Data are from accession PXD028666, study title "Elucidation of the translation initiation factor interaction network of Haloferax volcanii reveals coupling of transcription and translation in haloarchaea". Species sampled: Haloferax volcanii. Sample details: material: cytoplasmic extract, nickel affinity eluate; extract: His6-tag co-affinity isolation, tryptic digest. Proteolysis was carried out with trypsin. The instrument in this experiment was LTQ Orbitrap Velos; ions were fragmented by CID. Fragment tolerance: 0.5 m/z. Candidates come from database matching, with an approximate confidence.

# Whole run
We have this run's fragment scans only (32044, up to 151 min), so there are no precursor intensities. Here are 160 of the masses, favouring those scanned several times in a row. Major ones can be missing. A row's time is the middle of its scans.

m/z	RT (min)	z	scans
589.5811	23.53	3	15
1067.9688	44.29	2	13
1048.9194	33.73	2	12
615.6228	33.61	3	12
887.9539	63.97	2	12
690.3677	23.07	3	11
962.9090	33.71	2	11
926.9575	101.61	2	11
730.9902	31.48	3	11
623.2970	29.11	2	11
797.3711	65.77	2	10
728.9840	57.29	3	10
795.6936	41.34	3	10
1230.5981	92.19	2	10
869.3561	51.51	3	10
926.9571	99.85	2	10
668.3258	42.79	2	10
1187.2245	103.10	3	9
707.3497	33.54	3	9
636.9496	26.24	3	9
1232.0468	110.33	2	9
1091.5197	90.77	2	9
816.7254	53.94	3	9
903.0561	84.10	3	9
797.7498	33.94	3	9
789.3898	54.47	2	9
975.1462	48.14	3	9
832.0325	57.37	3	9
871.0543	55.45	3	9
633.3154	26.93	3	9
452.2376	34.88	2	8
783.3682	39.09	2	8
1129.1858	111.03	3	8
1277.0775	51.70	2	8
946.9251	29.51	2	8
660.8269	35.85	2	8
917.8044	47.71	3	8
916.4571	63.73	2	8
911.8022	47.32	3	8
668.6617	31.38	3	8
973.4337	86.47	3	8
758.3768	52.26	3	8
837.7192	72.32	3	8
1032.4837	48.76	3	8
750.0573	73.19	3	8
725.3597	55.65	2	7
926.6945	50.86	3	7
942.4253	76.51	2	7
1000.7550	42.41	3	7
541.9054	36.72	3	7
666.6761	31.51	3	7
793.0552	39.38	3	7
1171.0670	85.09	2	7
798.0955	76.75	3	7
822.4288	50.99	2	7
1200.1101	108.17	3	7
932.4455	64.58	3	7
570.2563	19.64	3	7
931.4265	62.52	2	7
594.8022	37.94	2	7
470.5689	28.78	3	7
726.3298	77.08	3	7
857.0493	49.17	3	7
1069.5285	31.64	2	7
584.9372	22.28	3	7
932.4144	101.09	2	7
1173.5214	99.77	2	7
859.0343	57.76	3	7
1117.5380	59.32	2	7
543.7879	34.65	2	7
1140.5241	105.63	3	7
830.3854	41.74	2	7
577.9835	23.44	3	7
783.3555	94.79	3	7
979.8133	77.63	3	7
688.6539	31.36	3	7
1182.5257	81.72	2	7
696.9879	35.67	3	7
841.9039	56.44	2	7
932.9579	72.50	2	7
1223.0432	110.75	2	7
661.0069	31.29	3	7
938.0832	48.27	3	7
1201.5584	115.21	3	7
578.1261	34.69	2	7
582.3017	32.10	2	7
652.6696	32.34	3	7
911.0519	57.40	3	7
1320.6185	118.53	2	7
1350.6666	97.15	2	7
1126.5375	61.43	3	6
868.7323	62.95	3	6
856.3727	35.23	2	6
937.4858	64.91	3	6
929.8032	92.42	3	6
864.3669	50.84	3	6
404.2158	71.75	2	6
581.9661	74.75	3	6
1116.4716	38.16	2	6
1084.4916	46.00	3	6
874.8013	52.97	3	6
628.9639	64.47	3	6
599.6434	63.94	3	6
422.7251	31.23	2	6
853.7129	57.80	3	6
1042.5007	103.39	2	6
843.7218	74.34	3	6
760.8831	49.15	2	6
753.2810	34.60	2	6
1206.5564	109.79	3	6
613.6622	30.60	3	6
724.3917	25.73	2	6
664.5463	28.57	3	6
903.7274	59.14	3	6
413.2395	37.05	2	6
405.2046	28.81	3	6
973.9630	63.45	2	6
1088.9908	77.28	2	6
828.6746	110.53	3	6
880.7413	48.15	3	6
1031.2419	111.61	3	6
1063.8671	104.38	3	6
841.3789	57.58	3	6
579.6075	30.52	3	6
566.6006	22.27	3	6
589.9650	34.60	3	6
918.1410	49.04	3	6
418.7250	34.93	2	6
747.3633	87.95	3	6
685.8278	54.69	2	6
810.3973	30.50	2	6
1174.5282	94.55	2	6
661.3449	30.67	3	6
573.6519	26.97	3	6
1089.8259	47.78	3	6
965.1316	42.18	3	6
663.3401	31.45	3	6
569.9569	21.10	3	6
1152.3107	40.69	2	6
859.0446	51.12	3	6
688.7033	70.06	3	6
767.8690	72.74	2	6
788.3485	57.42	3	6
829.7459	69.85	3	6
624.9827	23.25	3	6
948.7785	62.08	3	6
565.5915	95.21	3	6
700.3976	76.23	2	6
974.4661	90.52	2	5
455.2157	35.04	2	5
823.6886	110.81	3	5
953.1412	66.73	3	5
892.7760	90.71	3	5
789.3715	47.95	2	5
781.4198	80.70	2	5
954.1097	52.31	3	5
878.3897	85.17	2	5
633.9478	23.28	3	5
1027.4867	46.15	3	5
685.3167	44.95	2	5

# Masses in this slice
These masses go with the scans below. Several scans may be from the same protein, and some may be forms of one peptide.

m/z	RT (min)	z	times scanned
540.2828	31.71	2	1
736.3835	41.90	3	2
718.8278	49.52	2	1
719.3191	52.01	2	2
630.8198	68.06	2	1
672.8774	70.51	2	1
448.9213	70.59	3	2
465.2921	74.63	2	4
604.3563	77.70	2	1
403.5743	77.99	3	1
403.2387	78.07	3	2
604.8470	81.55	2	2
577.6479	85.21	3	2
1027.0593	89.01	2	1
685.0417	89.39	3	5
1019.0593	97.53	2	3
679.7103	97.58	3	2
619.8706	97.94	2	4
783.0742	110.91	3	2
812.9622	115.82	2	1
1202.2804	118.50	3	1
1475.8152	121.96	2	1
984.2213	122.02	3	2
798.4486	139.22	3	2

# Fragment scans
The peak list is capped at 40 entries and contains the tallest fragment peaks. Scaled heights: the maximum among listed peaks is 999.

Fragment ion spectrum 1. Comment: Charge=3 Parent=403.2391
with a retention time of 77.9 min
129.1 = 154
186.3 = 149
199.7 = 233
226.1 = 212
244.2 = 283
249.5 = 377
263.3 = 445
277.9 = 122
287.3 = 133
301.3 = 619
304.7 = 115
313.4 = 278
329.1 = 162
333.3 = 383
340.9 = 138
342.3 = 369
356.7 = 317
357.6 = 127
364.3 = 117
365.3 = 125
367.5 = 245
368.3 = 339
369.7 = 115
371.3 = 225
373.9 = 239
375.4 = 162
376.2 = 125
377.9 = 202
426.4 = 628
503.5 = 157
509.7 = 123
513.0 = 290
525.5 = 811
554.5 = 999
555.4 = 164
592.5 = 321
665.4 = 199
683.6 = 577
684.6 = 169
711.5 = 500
Fragment ions: 244.2 is y2, 249.5 is y5²⁺, 277.9 is y6²⁺, 301.3 is y3, 313.4 is b3, 342.3 is y7²⁺, 356.7 is b7²⁺, 426.4 is b4, 525.5 is b5, 554.5 is y6, 555.4 is y6 13C, 683.6 is y7, 684.6 is y7 13C, 711.5 is b7
Putative peptide: ALQLVEGVPGPK
Assignment confidence: confident, 99%
Also possible: none close
Protein: Rrf2 family transcriptional regulator (JK351_09405, A0A8T5CXZ1)

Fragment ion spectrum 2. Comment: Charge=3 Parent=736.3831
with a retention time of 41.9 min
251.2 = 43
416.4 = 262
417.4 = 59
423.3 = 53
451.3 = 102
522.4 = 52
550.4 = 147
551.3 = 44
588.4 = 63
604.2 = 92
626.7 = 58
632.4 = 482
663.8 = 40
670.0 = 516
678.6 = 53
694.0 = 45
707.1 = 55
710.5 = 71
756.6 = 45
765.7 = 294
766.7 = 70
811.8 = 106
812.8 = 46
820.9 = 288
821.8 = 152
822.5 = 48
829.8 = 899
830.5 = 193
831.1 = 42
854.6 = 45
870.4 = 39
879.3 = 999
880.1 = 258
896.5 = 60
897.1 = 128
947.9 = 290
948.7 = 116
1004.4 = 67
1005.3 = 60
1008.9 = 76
Fragment ions: 416.4 is y3, 417.4 is y3 13C, 423.3 is a4, 451.3 is b4, 550.4 is b5, 551.3 is b5 13C, 588.4 is y5, 604.2 is b11²⁺, 632.4 is y16³⁺, 670.0 is y17³⁺, 756.6 is y13-H2O²⁺, 765.7 is y13²⁺, 820.9 is y14-H2O²⁺ or y14-NH3²⁺, 822.5 is b8, 829.8 is y14²⁺, 854.6 is y7, 879.3 is y15²⁺, 896.5 is b16²⁺, 947.9 is y16²⁺, 1004.4 is y17²⁺
Putative peptide: AEIHVQGSVREFHEGDKIR
Assignment confidence: confident, 99%
Also possible: none close
Protein: Rrf2 family transcriptional regulator (JK351_09405, A0A8T5CXZ1)

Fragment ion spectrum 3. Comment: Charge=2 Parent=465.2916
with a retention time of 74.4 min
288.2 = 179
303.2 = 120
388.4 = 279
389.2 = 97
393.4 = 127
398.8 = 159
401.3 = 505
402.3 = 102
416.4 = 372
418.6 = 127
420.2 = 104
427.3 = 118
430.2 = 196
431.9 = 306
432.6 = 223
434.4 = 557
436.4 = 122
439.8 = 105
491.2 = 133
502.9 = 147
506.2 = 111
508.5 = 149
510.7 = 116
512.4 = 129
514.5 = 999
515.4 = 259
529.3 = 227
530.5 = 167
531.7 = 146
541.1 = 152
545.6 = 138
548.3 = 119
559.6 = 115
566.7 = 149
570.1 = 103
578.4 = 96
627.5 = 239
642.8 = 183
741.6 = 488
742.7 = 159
Fragment ions: 288.2 is y2, 303.2 is b3, 401.3 is y3, 402.3 is y3 13C, 416.4 is b4, 512.4 is b5-NH3, 514.5 is y4, 515.4 is y4 13C, 529.3 is b5, 627.5 is y5, 741.6 is y6, 742.7 is y6 13C
Putative peptide: TSNILILR
Assignment confidence: confident, 99%
Also possible: none close
Protein: Rrf2 family transcriptional regulator (JK351_09405, A0A8T5CXZ1)

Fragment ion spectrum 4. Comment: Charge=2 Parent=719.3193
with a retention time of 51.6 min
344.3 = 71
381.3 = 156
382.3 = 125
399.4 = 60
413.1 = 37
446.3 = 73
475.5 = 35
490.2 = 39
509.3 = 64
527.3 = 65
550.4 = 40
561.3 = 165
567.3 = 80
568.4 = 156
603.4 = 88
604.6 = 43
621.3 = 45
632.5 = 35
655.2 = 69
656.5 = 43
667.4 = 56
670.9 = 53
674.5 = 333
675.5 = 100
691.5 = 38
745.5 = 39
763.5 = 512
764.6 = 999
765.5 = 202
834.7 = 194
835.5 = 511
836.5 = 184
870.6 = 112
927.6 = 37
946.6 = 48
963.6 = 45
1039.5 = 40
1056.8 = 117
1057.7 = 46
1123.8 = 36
Fragment ions: 344.3 is b3, 550.4 is y5-H2O, 568.4 is y5, 603.4 is b5, 604.6 is b5 13C, 656.5 is b6-H2O, 667.4 is y6, 674.5 is b6, 675.5 is b6 13C, 764.6 is y7, 765.5 is y7 13C, 835.5 is y8, 836.5 is y8 13C, 870.6 is b8, 927.6 is b9, 946.6 is y9-NH3, 963.6 is y9, 1039.5 is b10-NH3, 1056.8 is b10, 1057.7 is b10 13C
Putative peptide: IDDMQAPVGEPQ(+0.98)H
Assignment confidence: fairly confident, 90%
Also possible: none close
Protein: Rrf2 family transcriptional regulator (JK351_09405, A0A8T5CXZ1)

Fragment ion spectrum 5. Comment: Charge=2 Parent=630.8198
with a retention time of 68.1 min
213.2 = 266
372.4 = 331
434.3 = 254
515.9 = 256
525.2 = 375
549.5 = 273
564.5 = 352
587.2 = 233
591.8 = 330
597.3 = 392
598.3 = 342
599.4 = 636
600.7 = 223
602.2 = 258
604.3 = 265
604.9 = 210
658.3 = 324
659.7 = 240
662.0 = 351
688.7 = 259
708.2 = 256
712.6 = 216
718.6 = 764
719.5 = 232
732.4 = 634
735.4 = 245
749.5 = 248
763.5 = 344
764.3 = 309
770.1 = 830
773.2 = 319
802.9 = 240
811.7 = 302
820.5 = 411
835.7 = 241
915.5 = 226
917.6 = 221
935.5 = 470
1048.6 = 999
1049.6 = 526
Fragment ions: 213.2 is b2, 434.3 is y4, 515.9 is y10-H2O²⁺, 525.2 is y10²⁺, 549.5 is y5, 564.5 is b11²⁺, 599.4 is b6, 712.6 is b7, 763.5 is y7, 820.5 is y8, 917.6 is y9-H2O, 935.5 is y9, 1048.6 is y10, 1049.6 is y10 13C
Putative peptide: LVIDGTLDGKDD
Assignment confidence: confident, 99%
Also possible: none close
Protein: Rrf2 family transcriptional regulator (JK351_09405, A0A8T5CXZ1)

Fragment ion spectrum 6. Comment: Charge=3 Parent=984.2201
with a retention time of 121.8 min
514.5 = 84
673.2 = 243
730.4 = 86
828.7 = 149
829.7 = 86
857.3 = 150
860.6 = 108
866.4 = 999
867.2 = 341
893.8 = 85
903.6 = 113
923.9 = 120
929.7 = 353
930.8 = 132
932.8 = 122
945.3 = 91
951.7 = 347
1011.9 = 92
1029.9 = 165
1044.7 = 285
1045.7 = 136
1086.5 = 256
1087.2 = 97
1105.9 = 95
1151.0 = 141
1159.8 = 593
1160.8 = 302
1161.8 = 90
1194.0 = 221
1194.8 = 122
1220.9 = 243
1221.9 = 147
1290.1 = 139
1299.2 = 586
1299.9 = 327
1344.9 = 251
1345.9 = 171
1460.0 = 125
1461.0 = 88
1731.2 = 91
Fragment ions: 514.5 is y4, 673.2 is y12²⁺, 730.4 is y13²⁺, 828.7 is y7, 829.7 is y7 13C, 857.3 is y16-H2O²⁺, 866.4 is y16²⁺ or y24³⁺, 893.8 is b9, 923.9 is y17²⁺, 929.7 is y8, 930.8 is y8 13C, 945.3 is b19-H2O²⁺ or y27-H2O³⁺, 951.7 is y27³⁺, 1011.9 is b20²⁺, 1029.9 is y19²⁺, 1044.7 is y9, 1045.7 is y9 13C, 1086.5 is y20²⁺, 1105.9 is b11 or b22²⁺, 1159.8 is y10, 1160.8 is y10 13C, 1194.0 is y22²⁺, 1220.9 is b12, 1221.9 is b12 13C, 1299.2 is y24²⁺, 1344.9 is y12, 1345.9 is y12 13C, 1460.0 is y13, 1461.0 is y13 13C, 1731.2 is y16
Putative peptide: VGPTPLSKLVIDGTLDGKDDTSNILILR
Assignment confidence: fairly confident, 90%
Also possible: none close
Protein: Rrf2 family transcriptional regulator (JK351_09405, A0A8T5CXZ1)

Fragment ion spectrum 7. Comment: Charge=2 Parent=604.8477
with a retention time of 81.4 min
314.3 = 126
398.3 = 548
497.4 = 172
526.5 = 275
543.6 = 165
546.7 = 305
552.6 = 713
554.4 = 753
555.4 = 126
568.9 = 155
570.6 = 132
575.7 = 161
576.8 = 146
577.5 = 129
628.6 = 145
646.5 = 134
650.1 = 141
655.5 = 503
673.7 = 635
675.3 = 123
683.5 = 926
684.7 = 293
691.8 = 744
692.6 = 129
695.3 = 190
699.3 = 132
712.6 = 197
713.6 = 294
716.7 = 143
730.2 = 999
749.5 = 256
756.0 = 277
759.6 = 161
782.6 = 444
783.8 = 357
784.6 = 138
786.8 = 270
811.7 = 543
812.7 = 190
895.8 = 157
Fragment ions: 314.3 is b3, 398.3 is y4, 497.4 is y5, 526.5 is b5, 554.4 is y6, 555.4 is y6 13C, 655.5 is b6, 683.5 is y7, 684.7 is y7 13C, 712.6 is b7, 782.6 is y8, 811.7 is b8, 812.7 is b8 13C, 895.8 is y9
Putative peptide: ALQ(+0.98)LVEGVPGPK
Assignment confidence: fairly confident, 95%
Also possible: none close
Protein: Rrf2 family transcriptional regulator (JK351_09405, A0A8T5CXZ1)

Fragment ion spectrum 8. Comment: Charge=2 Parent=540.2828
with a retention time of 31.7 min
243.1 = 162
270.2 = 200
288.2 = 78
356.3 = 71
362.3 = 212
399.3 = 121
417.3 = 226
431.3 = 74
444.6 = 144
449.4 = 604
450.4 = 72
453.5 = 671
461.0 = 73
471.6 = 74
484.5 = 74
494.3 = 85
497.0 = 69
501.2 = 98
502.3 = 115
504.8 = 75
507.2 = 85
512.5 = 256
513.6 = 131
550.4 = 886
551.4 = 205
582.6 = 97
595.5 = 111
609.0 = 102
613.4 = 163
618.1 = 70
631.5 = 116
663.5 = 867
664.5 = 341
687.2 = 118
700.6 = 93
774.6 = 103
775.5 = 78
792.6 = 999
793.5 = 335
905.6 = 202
Fragment ions: 270.2 is b3-H2O, 288.2 is b3, 362.3 is y3, 399.3 is b4-H2O, 417.3 is b4, 431.3 is y4-H2O, 449.4 is y4, 450.4 is y4 13C, 453.5 is y8²⁺, 497.0 is y9²⁺, 512.5 is b5-H2O, 550.4 is y5, 551.4 is y5 13C, 613.4 is b6-H2O, 631.5 is b6, 663.5 is y6, 664.5 is y6 13C, 700.6 is b7-H2O, 774.6 is y7-H2O, 792.6 is y7, 793.5 is y7 13C, 905.6 is y8
Putative peptide: SSIELTSSQK
Assignment confidence: confident, 99%
Also possible: none close
Protein: Rrf2 family transcriptional regulator (JK351_09405, A0A8T5CXZ1)

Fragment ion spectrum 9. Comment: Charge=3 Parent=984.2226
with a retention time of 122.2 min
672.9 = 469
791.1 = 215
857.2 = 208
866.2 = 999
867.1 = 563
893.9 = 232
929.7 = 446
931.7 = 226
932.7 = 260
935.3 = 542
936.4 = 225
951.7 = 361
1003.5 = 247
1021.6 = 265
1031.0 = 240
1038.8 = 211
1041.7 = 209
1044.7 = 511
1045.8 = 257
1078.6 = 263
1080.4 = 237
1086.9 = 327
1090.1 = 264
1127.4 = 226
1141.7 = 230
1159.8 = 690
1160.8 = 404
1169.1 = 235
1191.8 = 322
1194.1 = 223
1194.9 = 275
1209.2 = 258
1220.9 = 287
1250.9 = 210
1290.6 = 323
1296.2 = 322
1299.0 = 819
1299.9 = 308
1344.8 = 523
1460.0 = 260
Same precursor as scan 6 and at about the same time. Recurring here: scan 6's b12, y8, y9, y10, y12, y13, y22²⁺ and y24²⁺.
Fragment ions: 857.2 is y16-H2O²⁺, 866.2 is y16²⁺, 929.7 is y8, 1044.7 is y9, 1045.8 is y9 13C, 1159.8 is y10, 1160.8 is y10 13C, 1194.1 is y22²⁺, 1220.9 is b12, 1299.0 is y24²⁺, 1344.8 is y12, 1460.0 is y13
Putative peptide: VGPTPLSKLVIDGTLDGKDDTSNILILR
Assignment confidence: fairly confident, 90%
Also possible: none close
Protein: Rrf2 family transcriptional regulator (JK351_09405, A0A8T5CXZ1)

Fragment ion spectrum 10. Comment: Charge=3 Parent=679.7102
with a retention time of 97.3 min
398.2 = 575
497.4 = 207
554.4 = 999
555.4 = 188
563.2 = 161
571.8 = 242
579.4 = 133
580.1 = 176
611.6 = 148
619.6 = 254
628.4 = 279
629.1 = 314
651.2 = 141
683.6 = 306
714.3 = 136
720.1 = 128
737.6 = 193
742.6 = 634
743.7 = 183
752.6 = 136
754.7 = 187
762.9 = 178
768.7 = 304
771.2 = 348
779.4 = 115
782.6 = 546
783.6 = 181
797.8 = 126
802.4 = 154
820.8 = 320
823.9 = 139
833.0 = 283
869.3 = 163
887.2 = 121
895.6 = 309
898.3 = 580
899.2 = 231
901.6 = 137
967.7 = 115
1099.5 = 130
Against scan 1, this peptide measures about 829.41 Da heavier. The peaks in common include scan 1's y6 and y7. Shifted by that mass, divided by the ion's charge: scan 1's b7²⁺ to 771.2 (b14²⁺ here).
Fragment ions: 398.2 is y4, 497.4 is y5, 554.4 is y6, 555.4 is y6 13C, 571.8 is b10²⁺, 619.6 is b11-H2O²⁺, 628.4 is b11²⁺, 683.6 is y7, 742.6 is b13²⁺, 768.7 is y15²⁺, 771.2 is b14²⁺, 782.6 is y8, 783.6 is y8 13C, 820.8 is b15²⁺, 833.0 is y16²⁺, 869.3 is b16²⁺, 895.6 is y9, 898.3 is y17²⁺, 901.6 is b8
Putative peptide: NQMQSLKALQLVEGVPGPK
Assignment confidence: confident, 99%
Also possible: none close
Protein: Rrf2 family transcriptional regulator (JK351_09405, A0A8T5CXZ1)

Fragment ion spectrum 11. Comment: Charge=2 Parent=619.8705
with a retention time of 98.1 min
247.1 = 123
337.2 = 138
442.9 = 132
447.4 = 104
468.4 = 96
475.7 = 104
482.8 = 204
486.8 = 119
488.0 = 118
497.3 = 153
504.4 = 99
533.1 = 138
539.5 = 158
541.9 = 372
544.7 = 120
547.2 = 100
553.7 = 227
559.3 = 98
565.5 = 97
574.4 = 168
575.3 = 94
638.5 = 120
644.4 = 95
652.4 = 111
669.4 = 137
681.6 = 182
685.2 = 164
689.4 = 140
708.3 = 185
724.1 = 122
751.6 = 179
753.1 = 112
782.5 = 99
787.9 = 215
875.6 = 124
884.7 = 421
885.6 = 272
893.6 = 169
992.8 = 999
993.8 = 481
Fragment ions: 247.1 is y2, 337.2 is b4-H2O, 442.9 is y8²⁺, 541.9 is y10²⁺, 565.5 is b6, 652.4 is b7, 875.6 is b9-H2O, 884.7 is y8, 885.6 is y8 13C, 893.6 is b9, 992.8 is b10, 993.8 is b10 13C
Putative peptide: VGPTPLSKLVID
Assignment confidence: confident, 99%
Also possible: none close
Protein: Rrf2 family transcriptional regulator (JK351_09405, A0A8T5CXZ1)

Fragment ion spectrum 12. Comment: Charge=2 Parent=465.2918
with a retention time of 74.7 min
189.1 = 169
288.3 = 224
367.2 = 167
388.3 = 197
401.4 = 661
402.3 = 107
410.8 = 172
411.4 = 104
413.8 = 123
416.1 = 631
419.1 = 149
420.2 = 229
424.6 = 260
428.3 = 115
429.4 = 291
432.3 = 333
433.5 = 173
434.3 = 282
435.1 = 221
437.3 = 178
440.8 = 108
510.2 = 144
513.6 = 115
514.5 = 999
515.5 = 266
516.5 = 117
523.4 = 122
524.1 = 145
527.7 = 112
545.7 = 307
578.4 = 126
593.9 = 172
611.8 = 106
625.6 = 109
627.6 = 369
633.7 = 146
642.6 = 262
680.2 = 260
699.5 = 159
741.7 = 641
Same precursor as scan 3 and at about the same time. The peaks in common include scan 3's b4, y2, y3, y4, y5 and y6.
Fragment ions: 189.1 is b2, 288.3 is y2, 401.4 is y3, 402.3 is y3 13C, 416.1 is b4, 514.5 is y4, 515.5 is y4 13C, 625.6 is b6-NH3, 627.6 is y5, 642.6 is b6, 741.7 is y6
Putative peptide: TSNILILR
Assignment confidence: confident, 99%
Also possible: none close
Protein: Rrf2 family transcriptional regulator (JK351_09405, A0A8T5CXZ1)

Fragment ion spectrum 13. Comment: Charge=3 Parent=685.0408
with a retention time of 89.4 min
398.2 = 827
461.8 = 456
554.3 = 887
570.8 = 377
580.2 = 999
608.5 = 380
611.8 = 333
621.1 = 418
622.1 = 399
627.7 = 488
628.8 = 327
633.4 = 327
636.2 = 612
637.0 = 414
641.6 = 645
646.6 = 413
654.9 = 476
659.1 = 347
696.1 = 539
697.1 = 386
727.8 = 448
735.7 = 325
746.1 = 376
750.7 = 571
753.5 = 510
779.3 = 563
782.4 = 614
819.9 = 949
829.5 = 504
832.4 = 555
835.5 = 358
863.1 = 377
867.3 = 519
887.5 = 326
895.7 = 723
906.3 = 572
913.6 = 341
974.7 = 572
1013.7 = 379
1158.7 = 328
Relative to scan 10, this peptide measures about 15.99 Da heavier. The peaks in common include that scan's y4, y6, y8 and y9. Moved by the same mass, divided by the ion's charge: that scan's b10²⁺ to 580.2, b11²⁺ to 636.2, b13²⁺ to 750.7, b14²⁺ to 779.3, y17²⁺ to 906.3.
Fragment ions: 398.2 is y4, 554.3 is y6, 580.2 is b10²⁺, 636.2 is b11²⁺, 750.7 is b13²⁺, 779.3 is b14²⁺, 782.4 is y8, 832.4 is y16²⁺, 895.7 is y9, 906.3 is y17²⁺, 1158.7 is b10
Putative peptide: NQM(+15.99)QSLKALQLVEGVPGPK
Assignment confidence: fairly confident, 90%
Also possible: none close
Protein: Rrf2 family transcriptional regulator (JK351_09405, A0A8T5CXZ1)

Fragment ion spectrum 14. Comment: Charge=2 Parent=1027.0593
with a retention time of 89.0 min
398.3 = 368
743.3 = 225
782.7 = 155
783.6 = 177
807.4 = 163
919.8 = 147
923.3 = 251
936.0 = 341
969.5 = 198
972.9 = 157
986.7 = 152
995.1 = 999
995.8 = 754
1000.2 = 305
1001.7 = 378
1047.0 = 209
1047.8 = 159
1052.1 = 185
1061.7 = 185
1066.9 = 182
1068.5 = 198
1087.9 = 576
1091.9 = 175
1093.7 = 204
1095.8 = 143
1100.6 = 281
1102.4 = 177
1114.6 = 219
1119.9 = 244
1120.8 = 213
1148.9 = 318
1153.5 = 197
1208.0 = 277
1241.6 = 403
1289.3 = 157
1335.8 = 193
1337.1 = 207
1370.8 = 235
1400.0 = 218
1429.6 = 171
Against scan 7, the neutral mass is about 844.42 Da heavier. Recurring here: that scan's y4 and y8. Shifted by that mass: scan 7's b5 to 1370.8 (b12 here).
Fragment ions: 398.3 is y4, 782.7 is y8, 1208.0 is y12, 1335.8 is y13, 1370.8 is b12
Putative peptide: NQM(+15.99)QSLKALQLVEGVPGPK
Assignment confidence: fairly confident, 90%
Also possible: none close
Protein: Rrf2 family transcriptional regulator (JK351_09405, A0A8T5CXZ1)

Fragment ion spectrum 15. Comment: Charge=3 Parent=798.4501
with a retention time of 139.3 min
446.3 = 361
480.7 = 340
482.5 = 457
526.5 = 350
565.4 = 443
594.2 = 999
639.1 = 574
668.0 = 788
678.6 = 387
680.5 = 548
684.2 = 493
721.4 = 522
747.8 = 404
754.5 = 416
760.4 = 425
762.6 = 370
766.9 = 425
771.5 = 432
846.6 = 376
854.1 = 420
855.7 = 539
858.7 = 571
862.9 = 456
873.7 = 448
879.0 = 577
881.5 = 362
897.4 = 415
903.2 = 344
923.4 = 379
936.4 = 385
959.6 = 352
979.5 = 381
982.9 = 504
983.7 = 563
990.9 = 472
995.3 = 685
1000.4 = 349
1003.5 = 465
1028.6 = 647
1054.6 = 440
Fragment ions: 565.4 is y4, 678.6 is y5, 760.4 is b7, 858.7 is b16²⁺, 1028.6 is b19²⁺
Putative peptide: (+42.01)-SSIELTSSQKTILTALINLYR
Assignment confidence: fairly confident, 85%
Also possible: none close
Protein: Rrf2 family transcriptional regulator (JK351_09405, A0A8T5CXZ1)

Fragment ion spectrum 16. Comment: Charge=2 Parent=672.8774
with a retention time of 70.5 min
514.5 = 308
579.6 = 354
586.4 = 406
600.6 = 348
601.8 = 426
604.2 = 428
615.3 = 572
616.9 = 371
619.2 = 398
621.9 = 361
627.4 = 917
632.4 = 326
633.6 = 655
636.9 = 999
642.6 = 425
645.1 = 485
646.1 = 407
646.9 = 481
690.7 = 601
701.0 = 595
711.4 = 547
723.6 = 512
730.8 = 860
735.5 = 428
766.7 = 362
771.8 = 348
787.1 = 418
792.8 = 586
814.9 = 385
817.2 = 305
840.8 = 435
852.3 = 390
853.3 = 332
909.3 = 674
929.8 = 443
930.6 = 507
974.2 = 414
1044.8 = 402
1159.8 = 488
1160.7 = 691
Relative to scan 12, this peptide measures about 415.17 Da heavier. Shared peaks include scan 12's y4 and y5. Shifted by that mass: scan 12's b2 to 604.2 (b6 here).
Fragment ions: 514.5 is y4, 604.2 is b6, 627.4 is y5, 929.8 is y8, 1044.8 is y9, 1159.8 is y10
Putative peptide: GKDDTSNILILR
Assignment confidence: confident, 99%
Also possible: none close
Protein: Rrf2 family transcriptional regulator (JK351_09405, A0A8T5CXZ1)

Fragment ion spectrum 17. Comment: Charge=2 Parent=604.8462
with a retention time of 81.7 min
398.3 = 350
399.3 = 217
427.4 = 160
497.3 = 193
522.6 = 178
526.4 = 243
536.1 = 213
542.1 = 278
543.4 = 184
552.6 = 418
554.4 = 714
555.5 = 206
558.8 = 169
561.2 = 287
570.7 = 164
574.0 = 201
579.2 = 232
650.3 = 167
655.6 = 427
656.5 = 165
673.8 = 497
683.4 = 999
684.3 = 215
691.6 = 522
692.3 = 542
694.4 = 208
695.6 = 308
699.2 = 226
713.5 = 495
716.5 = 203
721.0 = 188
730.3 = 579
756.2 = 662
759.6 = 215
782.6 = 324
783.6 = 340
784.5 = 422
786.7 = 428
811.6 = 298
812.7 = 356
Same precursor as scan 7 and at about the same time. Shared peaks include that scan's b5, b6, b8, y4, y5, y6, y7 and y8.
Fragment ions: 398.3 is y4, 427.4 is b4, 497.3 is y5, 526.4 is b5, 554.4 is y6, 555.5 is y6 13C, 655.6 is b6, 656.5 is b6 13C, 683.4 is y7, 684.3 is y7 13C, 694.4 is b7-H2O, 782.6 is y8, 811.6 is b8
Putative peptide: ALQ(+0.98)LVEGVPGPK
Assignment confidence: leaning, 65%
Also possible: none close
Protein: Rrf2 family transcriptional regulator (JK351_09405, A0A8T5CXZ1), if the peptide is right

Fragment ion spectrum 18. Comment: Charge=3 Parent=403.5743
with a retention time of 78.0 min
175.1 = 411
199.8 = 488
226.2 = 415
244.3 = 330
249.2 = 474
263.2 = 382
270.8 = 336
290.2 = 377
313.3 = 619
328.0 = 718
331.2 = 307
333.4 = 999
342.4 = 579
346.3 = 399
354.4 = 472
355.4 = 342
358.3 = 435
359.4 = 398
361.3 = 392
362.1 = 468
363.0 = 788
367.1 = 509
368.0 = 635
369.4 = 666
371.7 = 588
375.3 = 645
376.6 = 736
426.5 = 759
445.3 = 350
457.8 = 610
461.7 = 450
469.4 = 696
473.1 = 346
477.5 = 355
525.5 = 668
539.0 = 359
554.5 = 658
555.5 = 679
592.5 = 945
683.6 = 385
Fragment ions: 244.3 is y2, 313.3 is b3, 328.0 is b6²⁺, 342.4 is y7²⁺, 426.5 is b4, 525.5 is b5, 554.5 is y6, 683.6 is y7
Putative peptide: ALQLVEGVPGPK with an M+1 precursor
Assignment confidence: confident, 99%
Also possible: none close
Protein: Rrf2 family transcriptional regulator (JK351_09405, A0A8T5CXZ1)

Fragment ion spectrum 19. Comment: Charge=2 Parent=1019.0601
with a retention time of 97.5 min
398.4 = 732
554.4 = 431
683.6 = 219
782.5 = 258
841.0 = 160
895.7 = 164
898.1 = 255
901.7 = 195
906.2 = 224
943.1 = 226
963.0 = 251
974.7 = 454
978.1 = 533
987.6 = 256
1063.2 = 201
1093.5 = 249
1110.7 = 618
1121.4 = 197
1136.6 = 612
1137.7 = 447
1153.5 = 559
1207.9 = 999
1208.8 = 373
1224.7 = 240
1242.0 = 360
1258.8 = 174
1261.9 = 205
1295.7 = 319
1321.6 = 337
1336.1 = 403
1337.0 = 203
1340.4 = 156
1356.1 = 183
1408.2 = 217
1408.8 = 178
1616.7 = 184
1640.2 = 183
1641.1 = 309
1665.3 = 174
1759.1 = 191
Same neutral mass as scan 10, in a different charge state and at about the same time. Shared peaks include scan 10's b8, y4, y6, y7, y8, y9 and y17²⁺.
Fragment ions: 398.4 is y4, 554.4 is y6, 683.6 is y7, 782.5 is y8, 895.7 is y9, 898.1 is y17²⁺, 901.7 is b8, 1136.6 is y11, 1137.7 is y11 13C, 1207.9 is y12, 1208.8 is y12 13C, 1336.1 is y13, 1337.0 is y13 13C, 1640.2 is b15
Putative peptide: NQMQSLKALQLVEGVPGPK
Assignment confidence: confident, 99%
Also possible: none close
Protein: Rrf2 family transcriptional regulator (JK351_09405, A0A8T5CXZ1)

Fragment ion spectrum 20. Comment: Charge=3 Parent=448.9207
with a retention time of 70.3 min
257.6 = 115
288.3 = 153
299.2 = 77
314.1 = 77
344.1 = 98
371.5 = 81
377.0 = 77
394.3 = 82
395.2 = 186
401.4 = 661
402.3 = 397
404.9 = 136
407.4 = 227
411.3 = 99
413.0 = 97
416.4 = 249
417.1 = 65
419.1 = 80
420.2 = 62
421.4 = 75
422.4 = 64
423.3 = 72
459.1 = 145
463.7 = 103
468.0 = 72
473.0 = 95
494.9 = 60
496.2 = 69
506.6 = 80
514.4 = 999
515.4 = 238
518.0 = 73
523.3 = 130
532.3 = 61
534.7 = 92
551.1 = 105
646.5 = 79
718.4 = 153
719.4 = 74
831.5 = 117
Relative to scan 12, the neutral mass is about 415.17 Da heavier. Recurring here: scan 12's y2, y3 and y4. Shifted by that mass: scan 12's b4 to 831.5 (b8 here).
Fragment ions: 288.3 is y2, 371.5 is y6²⁺, 401.4 is y3, 407.4 is b8-H2O²⁺, 416.4 is b4 or b8²⁺, 473.0 is b9²⁺, 514.4 is y4, 515.4 is y4 13C, 523.3 is y9²⁺, 718.4 is b7, 719.4 is b7 13C, 831.5 is b8
Putative peptide: GKDDTSNILILR
Assignment confidence: confident, 99%
Also possible: none close
Protein: Rrf2 family transcriptional regulator (JK351_09405, A0A8T5CXZ1)

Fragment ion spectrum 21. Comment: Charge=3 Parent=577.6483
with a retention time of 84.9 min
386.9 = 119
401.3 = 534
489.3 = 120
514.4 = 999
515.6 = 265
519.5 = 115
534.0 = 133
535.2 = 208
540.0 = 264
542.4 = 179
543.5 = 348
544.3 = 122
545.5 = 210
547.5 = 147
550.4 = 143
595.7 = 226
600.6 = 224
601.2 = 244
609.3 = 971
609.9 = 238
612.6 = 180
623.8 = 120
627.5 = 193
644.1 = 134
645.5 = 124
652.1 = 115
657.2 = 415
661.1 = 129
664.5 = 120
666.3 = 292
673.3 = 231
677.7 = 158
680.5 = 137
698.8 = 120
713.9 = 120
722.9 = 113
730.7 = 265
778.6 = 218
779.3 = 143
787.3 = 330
Compared with scan 12, this peptide measures about 801.35 Da heavier. Shared peaks include that scan's y3, y4 and y5.
Fragment ions: 401.3 is y3, 514.4 is y4, 515.6 is y4 13C, 609.3 is b12²⁺, 627.5 is y5, 730.7 is y13²⁺, 787.3 is y14²⁺
Putative peptide: GTLDGKDDTSNILILR
Assignment confidence: confident, 99%
Also possible: none close
Protein: Rrf2 family transcriptional regulator (JK351_09405, A0A8T5CXZ1)

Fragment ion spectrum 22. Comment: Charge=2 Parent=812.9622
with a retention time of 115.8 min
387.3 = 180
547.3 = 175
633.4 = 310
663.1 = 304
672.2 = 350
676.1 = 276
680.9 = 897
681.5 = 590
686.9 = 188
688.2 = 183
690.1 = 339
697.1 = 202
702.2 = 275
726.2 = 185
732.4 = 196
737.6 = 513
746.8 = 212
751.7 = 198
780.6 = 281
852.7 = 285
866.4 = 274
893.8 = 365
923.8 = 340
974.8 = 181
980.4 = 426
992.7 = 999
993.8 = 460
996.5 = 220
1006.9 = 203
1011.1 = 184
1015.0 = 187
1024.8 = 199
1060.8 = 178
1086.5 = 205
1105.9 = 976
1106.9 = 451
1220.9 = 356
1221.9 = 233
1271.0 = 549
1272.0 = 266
Relative to scan 11, this peptide measures about 386.18 Da heavier. The peaks in common include that scan's b9 and b10. Moved by the same mass: scan 11's y2 to 633.4 (y6 here), y8 to 1271.0 (y12 here).
Fragment ions: 387.3 is y4-H2O, 547.3 is b6-H2O, 633.4 is y6, 686.9 is y13²⁺, 690.1 is b14²⁺, 726.2 is y14-H2O²⁺, 732.4 is y7, 746.8 is b15²⁺, 780.6 is b8, 893.8 is b9, 974.8 is b10-H2O, 992.7 is b10, 993.8 is b10 13C, 1060.8 is y10, 1105.9 is b11, 1106.9 is b11 13C, 1220.9 is b12, 1221.9 is b12 13C, 1271.0 is y12, 1272.0 is y12 13C
Putative peptide: VGPTPLSKLVIDGTLD
Assignment confidence: confident, 99%
Also possible: none close
Protein: Rrf2 family transcriptional regulator (JK351_09405, A0A8T5CXZ1)

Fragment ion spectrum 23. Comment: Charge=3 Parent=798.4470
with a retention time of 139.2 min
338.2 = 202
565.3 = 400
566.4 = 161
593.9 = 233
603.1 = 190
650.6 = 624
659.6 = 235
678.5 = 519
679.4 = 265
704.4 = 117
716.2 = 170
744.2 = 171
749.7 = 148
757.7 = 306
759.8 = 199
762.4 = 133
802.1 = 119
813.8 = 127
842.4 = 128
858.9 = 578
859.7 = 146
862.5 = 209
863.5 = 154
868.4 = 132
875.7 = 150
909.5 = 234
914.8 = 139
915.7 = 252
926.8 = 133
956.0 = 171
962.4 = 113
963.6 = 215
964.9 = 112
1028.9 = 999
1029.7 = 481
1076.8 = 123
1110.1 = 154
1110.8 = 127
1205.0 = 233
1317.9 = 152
Same precursor as scan 15 and at about the same time. Shared peaks include that scan's b16²⁺, b19²⁺, y4 and y5.
Fragment ions: 338.2 is y2, 565.3 is y4, 566.4 is y4 13C, 593.9 is b11-H2O²⁺, 603.1 is b11²⁺, 650.6 is b12-H2O²⁺, 659.6 is b12²⁺, 678.5 is y5, 679.4 is y5 13C, 716.2 is b13²⁺, 757.7 is b14-H2O²⁺, 802.1 is b15²⁺, 858.9 is b16²⁺, 862.5 is y7, 963.6 is y8, 1028.9 is b19²⁺, 1076.8 is y9, 1110.1 is b20²⁺
Putative peptide: (+42.01)-SSIELTSSQKTILTALINLYR
Assignment confidence: leaning, 75%
Also possible: SSIELTSSQK(+42.01)TILTALINLYR, doubtful, 15%
Too few site-determining ions to place the modification firmly.
Protein: Rrf2 family transcriptional regulator (JK351_09405, A0A8T5CXZ1)

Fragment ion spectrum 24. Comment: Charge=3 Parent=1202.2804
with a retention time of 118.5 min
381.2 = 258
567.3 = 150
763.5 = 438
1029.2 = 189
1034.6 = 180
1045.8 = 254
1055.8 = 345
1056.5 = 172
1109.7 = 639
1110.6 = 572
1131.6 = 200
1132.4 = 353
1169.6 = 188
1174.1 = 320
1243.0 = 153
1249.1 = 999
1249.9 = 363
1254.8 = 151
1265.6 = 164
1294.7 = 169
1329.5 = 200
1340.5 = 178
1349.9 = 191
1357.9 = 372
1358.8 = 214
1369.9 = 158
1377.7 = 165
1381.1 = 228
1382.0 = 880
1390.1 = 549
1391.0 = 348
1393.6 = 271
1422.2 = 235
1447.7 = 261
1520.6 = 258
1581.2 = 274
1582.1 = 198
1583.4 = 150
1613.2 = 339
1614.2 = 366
Fragment ions: 381.2 is y3, 567.3 is y5, 763.5 is y7, 1055.8 is y29³⁺, 1109.7 is y10, 1131.6 is y20²⁺, 1249.1 is b23²⁺, 1377.7 is b25-H2O²⁺ or b25-NH3²⁺, 1390.1 is y25²⁺, 1447.7 is y26²⁺, 1613.2 is b30²⁺
Putative peptide: LVIDGTLDGKDDTSNILILRIDDM(+15.99)QAPVGEPQH
Assignment confidence: fairly confident, 90%
Also possible: none close
Protein: Rrf2 family transcriptional regulator (JK351_09405, A0A8T5CXZ1)

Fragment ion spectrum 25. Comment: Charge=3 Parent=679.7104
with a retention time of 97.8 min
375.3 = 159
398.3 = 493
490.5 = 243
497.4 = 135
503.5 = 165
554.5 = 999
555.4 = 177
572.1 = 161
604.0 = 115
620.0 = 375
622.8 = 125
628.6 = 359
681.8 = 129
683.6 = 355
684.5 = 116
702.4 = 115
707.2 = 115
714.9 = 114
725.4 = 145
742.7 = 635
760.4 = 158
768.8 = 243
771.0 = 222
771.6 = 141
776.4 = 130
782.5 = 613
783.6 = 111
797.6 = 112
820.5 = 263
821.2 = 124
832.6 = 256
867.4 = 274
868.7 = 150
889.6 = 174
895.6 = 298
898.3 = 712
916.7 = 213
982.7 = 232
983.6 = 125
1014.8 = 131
Same precursor as scan 10 and at about the same time. Recurring here: that scan's y5, y6, y7, y8, y9, y15²⁺, y16²⁺ and y17²⁺.
Fragment ions: 398.3 is y4, 497.4 is y5, 503.5 is y10-H2O²⁺, 554.5 is y6, 555.4 is y6 13C, 572.1 is b10²⁺, 628.6 is b11²⁺, 683.6 is y7, 684.5 is y7 13C, 702.4 is b6, 725.4 is y14²⁺, 742.7 is b13²⁺, 768.8 is y15²⁺, 771.0 is b14²⁺, 782.5 is y8, 783.6 is y8 13C, 820.5 is b15²⁺, 832.6 is y16²⁺, 895.6 is y9, 898.3 is y17²⁺, 1014.8 is b9
Putative peptide: NQMQSLKALQLVEGVPGPK
Assignment confidence: confident, 99%
Also possible: none close
Protein: Rrf2 family transcriptional regulator (JK351_09405, A0A8T5CXZ1)

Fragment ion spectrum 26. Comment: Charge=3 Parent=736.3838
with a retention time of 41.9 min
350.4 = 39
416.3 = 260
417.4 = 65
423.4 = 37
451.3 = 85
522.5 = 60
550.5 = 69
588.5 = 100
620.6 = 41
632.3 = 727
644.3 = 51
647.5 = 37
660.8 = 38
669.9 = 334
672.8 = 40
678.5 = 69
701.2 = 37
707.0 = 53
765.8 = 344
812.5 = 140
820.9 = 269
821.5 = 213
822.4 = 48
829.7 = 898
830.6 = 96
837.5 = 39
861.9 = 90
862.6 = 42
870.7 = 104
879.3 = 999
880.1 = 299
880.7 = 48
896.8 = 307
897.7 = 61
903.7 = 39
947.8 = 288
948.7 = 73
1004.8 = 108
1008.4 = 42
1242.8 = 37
Same precursor as scan 2 and at about the same time. The peaks in common include scan 2's y3, y5, y13²⁺, y14²⁺, y15²⁺, y16²⁺, y16³⁺ and y17³⁺.
Fragment ions: 416.3 is y3, 417.4 is y3 13C, 423.4 is a4, 451.3 is b4, 550.5 is b5, 588.5 is y5, 632.3 is y16³⁺, 669.9 is y17³⁺, 678.5 is b6, 765.8 is y13²⁺, 829.7 is y14²⁺, 837.5 is y7-NH3, 879.3 is y15²⁺, 896.8 is b16²⁺, 947.8 is y16²⁺
Putative peptide: AEIHVQGSVREFHEGDKIR
Assignment confidence: fairly confident, 90%
Also possible: none close
Protein: Rrf2 family transcriptional regulator (JK351_09405, A0A8T5CXZ1)

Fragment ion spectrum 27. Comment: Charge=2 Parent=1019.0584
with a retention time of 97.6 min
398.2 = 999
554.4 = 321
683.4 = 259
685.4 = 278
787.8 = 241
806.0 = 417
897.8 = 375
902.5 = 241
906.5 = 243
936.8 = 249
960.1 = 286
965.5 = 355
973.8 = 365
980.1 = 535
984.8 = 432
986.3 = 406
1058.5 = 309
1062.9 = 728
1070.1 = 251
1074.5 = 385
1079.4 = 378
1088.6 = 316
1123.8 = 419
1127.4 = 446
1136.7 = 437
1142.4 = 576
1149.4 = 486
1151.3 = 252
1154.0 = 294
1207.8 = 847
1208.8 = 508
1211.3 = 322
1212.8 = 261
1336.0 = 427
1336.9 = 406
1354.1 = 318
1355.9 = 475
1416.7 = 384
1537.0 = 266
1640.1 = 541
The same precursor as scan 19 and at about the same time. Shared peaks include that scan's b15, y4, y6, y7, y11, y12 and y13.
Fragment ions: 398.2 is y4, 554.4 is y6, 683.4 is y7, 685.4 is b6-NH3, 897.8 is b17²⁺ or y17²⁺, 1136.7 is y11, 1207.8 is y12, 1208.8 is y12 13C, 1336.0 is y13, 1336.9 is y13 13C, 1640.1 is b15
Putative peptide: NQMQSLKALQLVEGVPGPK
Assignment confidence: fairly confident, 90%
Also possible: none close
Protein: Rrf2 family transcriptional regulator (JK351_09405, A0A8T5CXZ1)

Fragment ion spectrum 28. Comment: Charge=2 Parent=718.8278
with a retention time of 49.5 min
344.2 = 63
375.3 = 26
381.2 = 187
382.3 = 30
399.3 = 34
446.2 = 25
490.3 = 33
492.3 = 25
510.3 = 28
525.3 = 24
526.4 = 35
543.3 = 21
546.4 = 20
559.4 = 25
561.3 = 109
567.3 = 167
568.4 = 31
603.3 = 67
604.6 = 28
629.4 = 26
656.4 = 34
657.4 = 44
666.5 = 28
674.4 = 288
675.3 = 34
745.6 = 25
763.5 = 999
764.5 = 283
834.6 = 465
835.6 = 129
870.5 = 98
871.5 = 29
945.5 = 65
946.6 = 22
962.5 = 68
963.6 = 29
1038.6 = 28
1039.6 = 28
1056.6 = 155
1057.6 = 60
Compared with scan 4, the neutral mass is about 0.98 Da lighter. Shared peaks include that scan's b3, b5, b6, b8 and b10.
Fragment ions: 344.2 is b3, 381.2 is y3, 492.3 is y4-H2O, 510.3 is y4, 567.3 is y5, 568.4 is y5 13C, 603.3 is b5, 656.4 is b6-H2O, 657.4 is b6-NH3, 666.5 is y6, 674.4 is b6, 675.3 is b6 13C, 763.5 is y7, 764.5 is y7 13C, 834.6 is y8, 835.6 is y8 13C, 870.5 is b8, 871.5 is b8 13C, 945.5 is y9-NH3, 946.6 is y9-NH3 13C, 962.5 is y9, 963.6 is y9 13C, 1038.6 is b10-H2O, 1056.6 is b10, 1057.6 is b10 13C
Putative peptide: IDDMQAPVGEPQH
Assignment confidence: confident, 99%
Also possible: none close
Protein: Rrf2 family transcriptional regulator (JK351_09405, A0A8T5CXZ1)

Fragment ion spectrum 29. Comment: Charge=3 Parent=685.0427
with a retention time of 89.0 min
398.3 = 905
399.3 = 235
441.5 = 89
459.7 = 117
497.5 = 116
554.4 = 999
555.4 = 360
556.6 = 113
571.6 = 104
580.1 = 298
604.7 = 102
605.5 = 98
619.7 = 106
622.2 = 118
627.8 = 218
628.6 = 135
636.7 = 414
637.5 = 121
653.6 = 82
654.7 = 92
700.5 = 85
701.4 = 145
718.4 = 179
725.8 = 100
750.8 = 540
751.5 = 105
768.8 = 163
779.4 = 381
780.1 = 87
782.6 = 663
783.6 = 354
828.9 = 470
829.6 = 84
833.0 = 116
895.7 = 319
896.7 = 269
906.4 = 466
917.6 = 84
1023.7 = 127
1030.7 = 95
The same precursor as scan 13 and at about the same time. Recurring here: that scan's b11²⁺, b13²⁺, b14²⁺, y4, y6, y8, y9 and y17²⁺.
Fragment ions: 398.3 is y4, 399.3 is y4 13C, 497.5 is y5, 554.4 is y6, 555.4 is y6 13C, 580.1 is b10²⁺, 604.7 is y12²⁺ or y17³⁺, 636.7 is b11²⁺, 700.5 is b6-H2O, 701.4 is b6-NH3, 718.4 is b6, 750.8 is b13²⁺, 768.8 is y15²⁺, 779.4 is b14²⁺, 782.6 is y8, 783.6 is y8 13C, 828.9 is b15²⁺, 895.7 is y9, 906.4 is y17²⁺, 917.6 is b8, 1023.7 is y10, 1030.7 is b9
Putative peptide: NQM(+15.99)QSLKALQLVEGVPGPK
Assignment confidence: confident, 99%
Also possible: none close
Protein: Rrf2 family transcriptional regulator (JK351_09405, A0A8T5CXZ1)

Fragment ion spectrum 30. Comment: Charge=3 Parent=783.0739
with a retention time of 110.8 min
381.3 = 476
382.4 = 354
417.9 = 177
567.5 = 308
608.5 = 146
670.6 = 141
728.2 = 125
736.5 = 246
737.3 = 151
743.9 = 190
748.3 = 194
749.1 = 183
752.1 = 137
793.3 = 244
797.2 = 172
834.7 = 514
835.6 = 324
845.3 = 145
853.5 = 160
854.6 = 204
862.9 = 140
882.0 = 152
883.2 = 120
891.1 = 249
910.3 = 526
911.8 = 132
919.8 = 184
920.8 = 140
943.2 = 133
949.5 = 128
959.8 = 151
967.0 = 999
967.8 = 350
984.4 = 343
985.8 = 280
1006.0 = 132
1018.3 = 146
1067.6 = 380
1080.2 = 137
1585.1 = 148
Compared with scan 28, this peptide measures about 910.56 Da heavier. Shared peaks include that scan's y3, y5 and y8. Shifted by that mass: scan 28's b6 to 1585.1 (b14 here).
Fragment ions: 381.3 is y3, 417.9 is y8²⁺, 567.5 is y5, 793.3 is b14²⁺, 797.2 is y14²⁺, 834.7 is y8, 835.6 is y8 13C, 853.5 is y15²⁺, 891.1 is b16²⁺, 910.3 is y16²⁺, 911.8 is b8, 919.8 is b17²⁺, 967.0 is y17²⁺, 984.4 is b18²⁺, 1080.2 is y19²⁺, 1585.1 is b14
Putative peptide: TSNILILRIDDMQAPVGEPQH
Assignment confidence: confident, 99%
Also possible: none close
Protein: Rrf2 family transcriptional regulator (JK351_09405, A0A8T5CXZ1)

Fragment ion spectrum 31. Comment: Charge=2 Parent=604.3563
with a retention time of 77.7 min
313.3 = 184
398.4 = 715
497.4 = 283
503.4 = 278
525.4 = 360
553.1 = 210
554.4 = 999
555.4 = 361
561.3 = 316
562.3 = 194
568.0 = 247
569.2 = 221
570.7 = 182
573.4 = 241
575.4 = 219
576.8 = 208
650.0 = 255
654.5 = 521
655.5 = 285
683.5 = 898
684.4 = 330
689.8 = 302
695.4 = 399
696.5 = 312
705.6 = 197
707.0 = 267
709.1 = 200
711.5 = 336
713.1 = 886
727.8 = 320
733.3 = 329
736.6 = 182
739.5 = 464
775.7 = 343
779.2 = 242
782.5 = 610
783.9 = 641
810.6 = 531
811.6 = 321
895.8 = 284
The same neutral mass as scan 1, at another charge and at about the same time. The peaks in common include scan 1's b3, b5, b7, y6 and y7.
Fragment ions: 313.3 is b3, 398.4 is y4, 497.4 is y5, 503.4 is y10-H2O²⁺, 525.4 is b5, 554.4 is y6, 555.4 is y6 13C, 654.5 is b6, 655.5 is b6 13C, 683.5 is y7, 684.4 is y7 13C, 711.5 is b7, 782.5 is y8, 810.6 is b8, 811.6 is b8 13C, 895.8 is y9
Putative peptide: ALQLVEGVPGPK
Assignment confidence: confident, 99%
Also possible: none close
Protein: Rrf2 family transcriptional regulator (JK351_09405, A0A8T5CXZ1)

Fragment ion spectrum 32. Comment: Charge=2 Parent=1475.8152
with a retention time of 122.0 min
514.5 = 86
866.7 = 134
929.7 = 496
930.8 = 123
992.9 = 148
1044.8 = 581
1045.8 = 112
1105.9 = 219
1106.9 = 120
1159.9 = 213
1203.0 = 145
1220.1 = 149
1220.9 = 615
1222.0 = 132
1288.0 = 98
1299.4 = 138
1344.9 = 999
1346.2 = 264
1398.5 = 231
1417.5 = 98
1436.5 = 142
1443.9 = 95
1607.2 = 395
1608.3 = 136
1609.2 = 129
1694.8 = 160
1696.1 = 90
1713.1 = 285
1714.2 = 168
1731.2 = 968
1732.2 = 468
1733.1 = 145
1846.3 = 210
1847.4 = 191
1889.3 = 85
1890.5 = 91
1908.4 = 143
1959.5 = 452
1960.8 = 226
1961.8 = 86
Same neutral mass as scan 6, in a different charge state and at about the same time. The peaks in common include that scan's b12, y4, y8, y9, y10, y12 and y16.
Fragment ions: 514.5 is y4, 929.7 is y8, 930.8 is y8 13C, 992.9 is b10, 1044.8 is y9, 1045.8 is y9 13C, 1105.9 is b11, 1106.9 is b11 13C, 1159.9 is y10, 1203.0 is b12-H2O, 1220.9 is b12, 1222.0 is b12 13C, 1288.0 is y11, 1344.9 is y12, 1417.5 is y27-H2O²⁺, 1607.2 is b16, 1608.3 is b16 13C, 1713.1 is y16-H2O, 1714.2 is y16-H2O 13C, 1731.2 is y16, 1732.2 is y16 13C, 1846.3 is y17, 1847.4 is y17 13C, 1889.3 is b19-H2O, 1890.5 is b19-H2O 13C, 1959.5 is y18
Putative peptide: VGPTPLSKLVIDGTLDGKDDTSNILILR
Assignment confidence: fairly confident, 90%
Also possible: none close
Protein: Rrf2 family transcriptional regulator (JK351_09405, A0A8T5CXZ1)

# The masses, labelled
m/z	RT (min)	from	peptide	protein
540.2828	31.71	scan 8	SSIELTSSQK	Rrf2 family transcriptional regulator (A0A8T5CXZ1)
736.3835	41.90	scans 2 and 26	AEIHVQGSVREFHEGDKIR	Rrf2 family transcriptional regulator (A0A8T5CXZ1)
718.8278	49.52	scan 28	IDDMQAPVGEPQH	Rrf2 family transcriptional regulator (A0A8T5CXZ1)
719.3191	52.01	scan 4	IDDMQAPVGEPQ(+0.98)H	Rrf2 family transcriptional regulator (A0A8T5CXZ1)
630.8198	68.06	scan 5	LVIDGTLDGKDD	Rrf2 family transcriptional regulator (A0A8T5CXZ1)
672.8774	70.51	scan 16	GKDDTSNILILR	Rrf2 family transcriptional regulator (A0A8T5CXZ1)
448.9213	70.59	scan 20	GKDDTSNILILR	Rrf2 family transcriptional regulator (A0A8T5CXZ1)
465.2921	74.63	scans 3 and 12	TSNILILR	Rrf2 family transcriptional regulator (A0A8T5CXZ1)
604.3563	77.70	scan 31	ALQLVEGVPGPK	Rrf2 family transcriptional regulator (A0A8T5CXZ1)
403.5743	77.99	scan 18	ALQLVEGVPGPK with an M+1 precursor	Rrf2 family transcriptional regulator (A0A8T5CXZ1)
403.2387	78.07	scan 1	ALQLVEGVPGPK	Rrf2 family transcriptional regulator (A0A8T5CXZ1)
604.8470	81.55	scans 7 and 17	ALQ(+0.98)LVEGVPGPK	Rrf2 family transcriptional regulator (A0A8T5CXZ1)
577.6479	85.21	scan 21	GTLDGKDDTSNILILR	Rrf2 family transcriptional regulator (A0A8T5CXZ1)
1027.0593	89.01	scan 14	NQM(+15.99)QSLKALQLVEGVPGPK	Rrf2 family transcriptional regulator (A0A8T5CXZ1)
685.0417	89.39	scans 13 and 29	NQM(+15.99)QSLKALQLVEGVPGPK	Rrf2 family transcriptional regulator (A0A8T5CXZ1)
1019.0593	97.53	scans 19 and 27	NQMQSLKALQLVEGVPGPK	Rrf2 family transcriptional regulator (A0A8T5CXZ1)
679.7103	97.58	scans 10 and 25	NQMQSLKALQLVEGVPGPK	Rrf2 family transcriptional regulator (A0A8T5CXZ1)
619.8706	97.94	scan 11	VGPTPLSKLVID	Rrf2 family transcriptional regulator (A0A8T5CXZ1)
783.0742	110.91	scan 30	TSNILILRIDDMQAPVGEPQH	Rrf2 family transcriptional regulator (A0A8T5CXZ1)
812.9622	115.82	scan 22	VGPTPLSKLVIDGTLD	Rrf2 family transcriptional regulator (A0A8T5CXZ1)
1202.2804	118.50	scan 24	LVIDGTLDGKDDTSNILILRIDDM(+15.99)QAPVGEPQH	Rrf2 family transcriptional regulator (A0A8T5CXZ1)
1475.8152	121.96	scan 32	VGPTPLSKLVIDGTLDGKDDTSNILILR	Rrf2 family transcriptional regulator (A0A8T5CXZ1)
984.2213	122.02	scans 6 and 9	VGPTPLSKLVIDGTLDGKDDTSNILILR	Rrf2 family transcriptional regulator (A0A8T5CXZ1)
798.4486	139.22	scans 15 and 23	(+42.01)-SSIELTSSQKTILTALINLYR	Rrf2 family transcriptional regulator (A0A8T5CXZ1)

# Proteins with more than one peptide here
- Scans 1, 2, 3, 4, 5, 6, 7, 8, 9, 10, 11, 12, 13, 14, 15, 16, 18, 19, 20, 21, 22, 23, 24, 25, 26, 27, 28, 29, 30, 31 and 32: 15 peptides of Rrf2 family transcriptional regulator (JK351_09405, A0A8T5CXZ1). These scans cover residues 2-22, 46-64 and 118-177 of its 177 residues. Scan 17 may belong here too.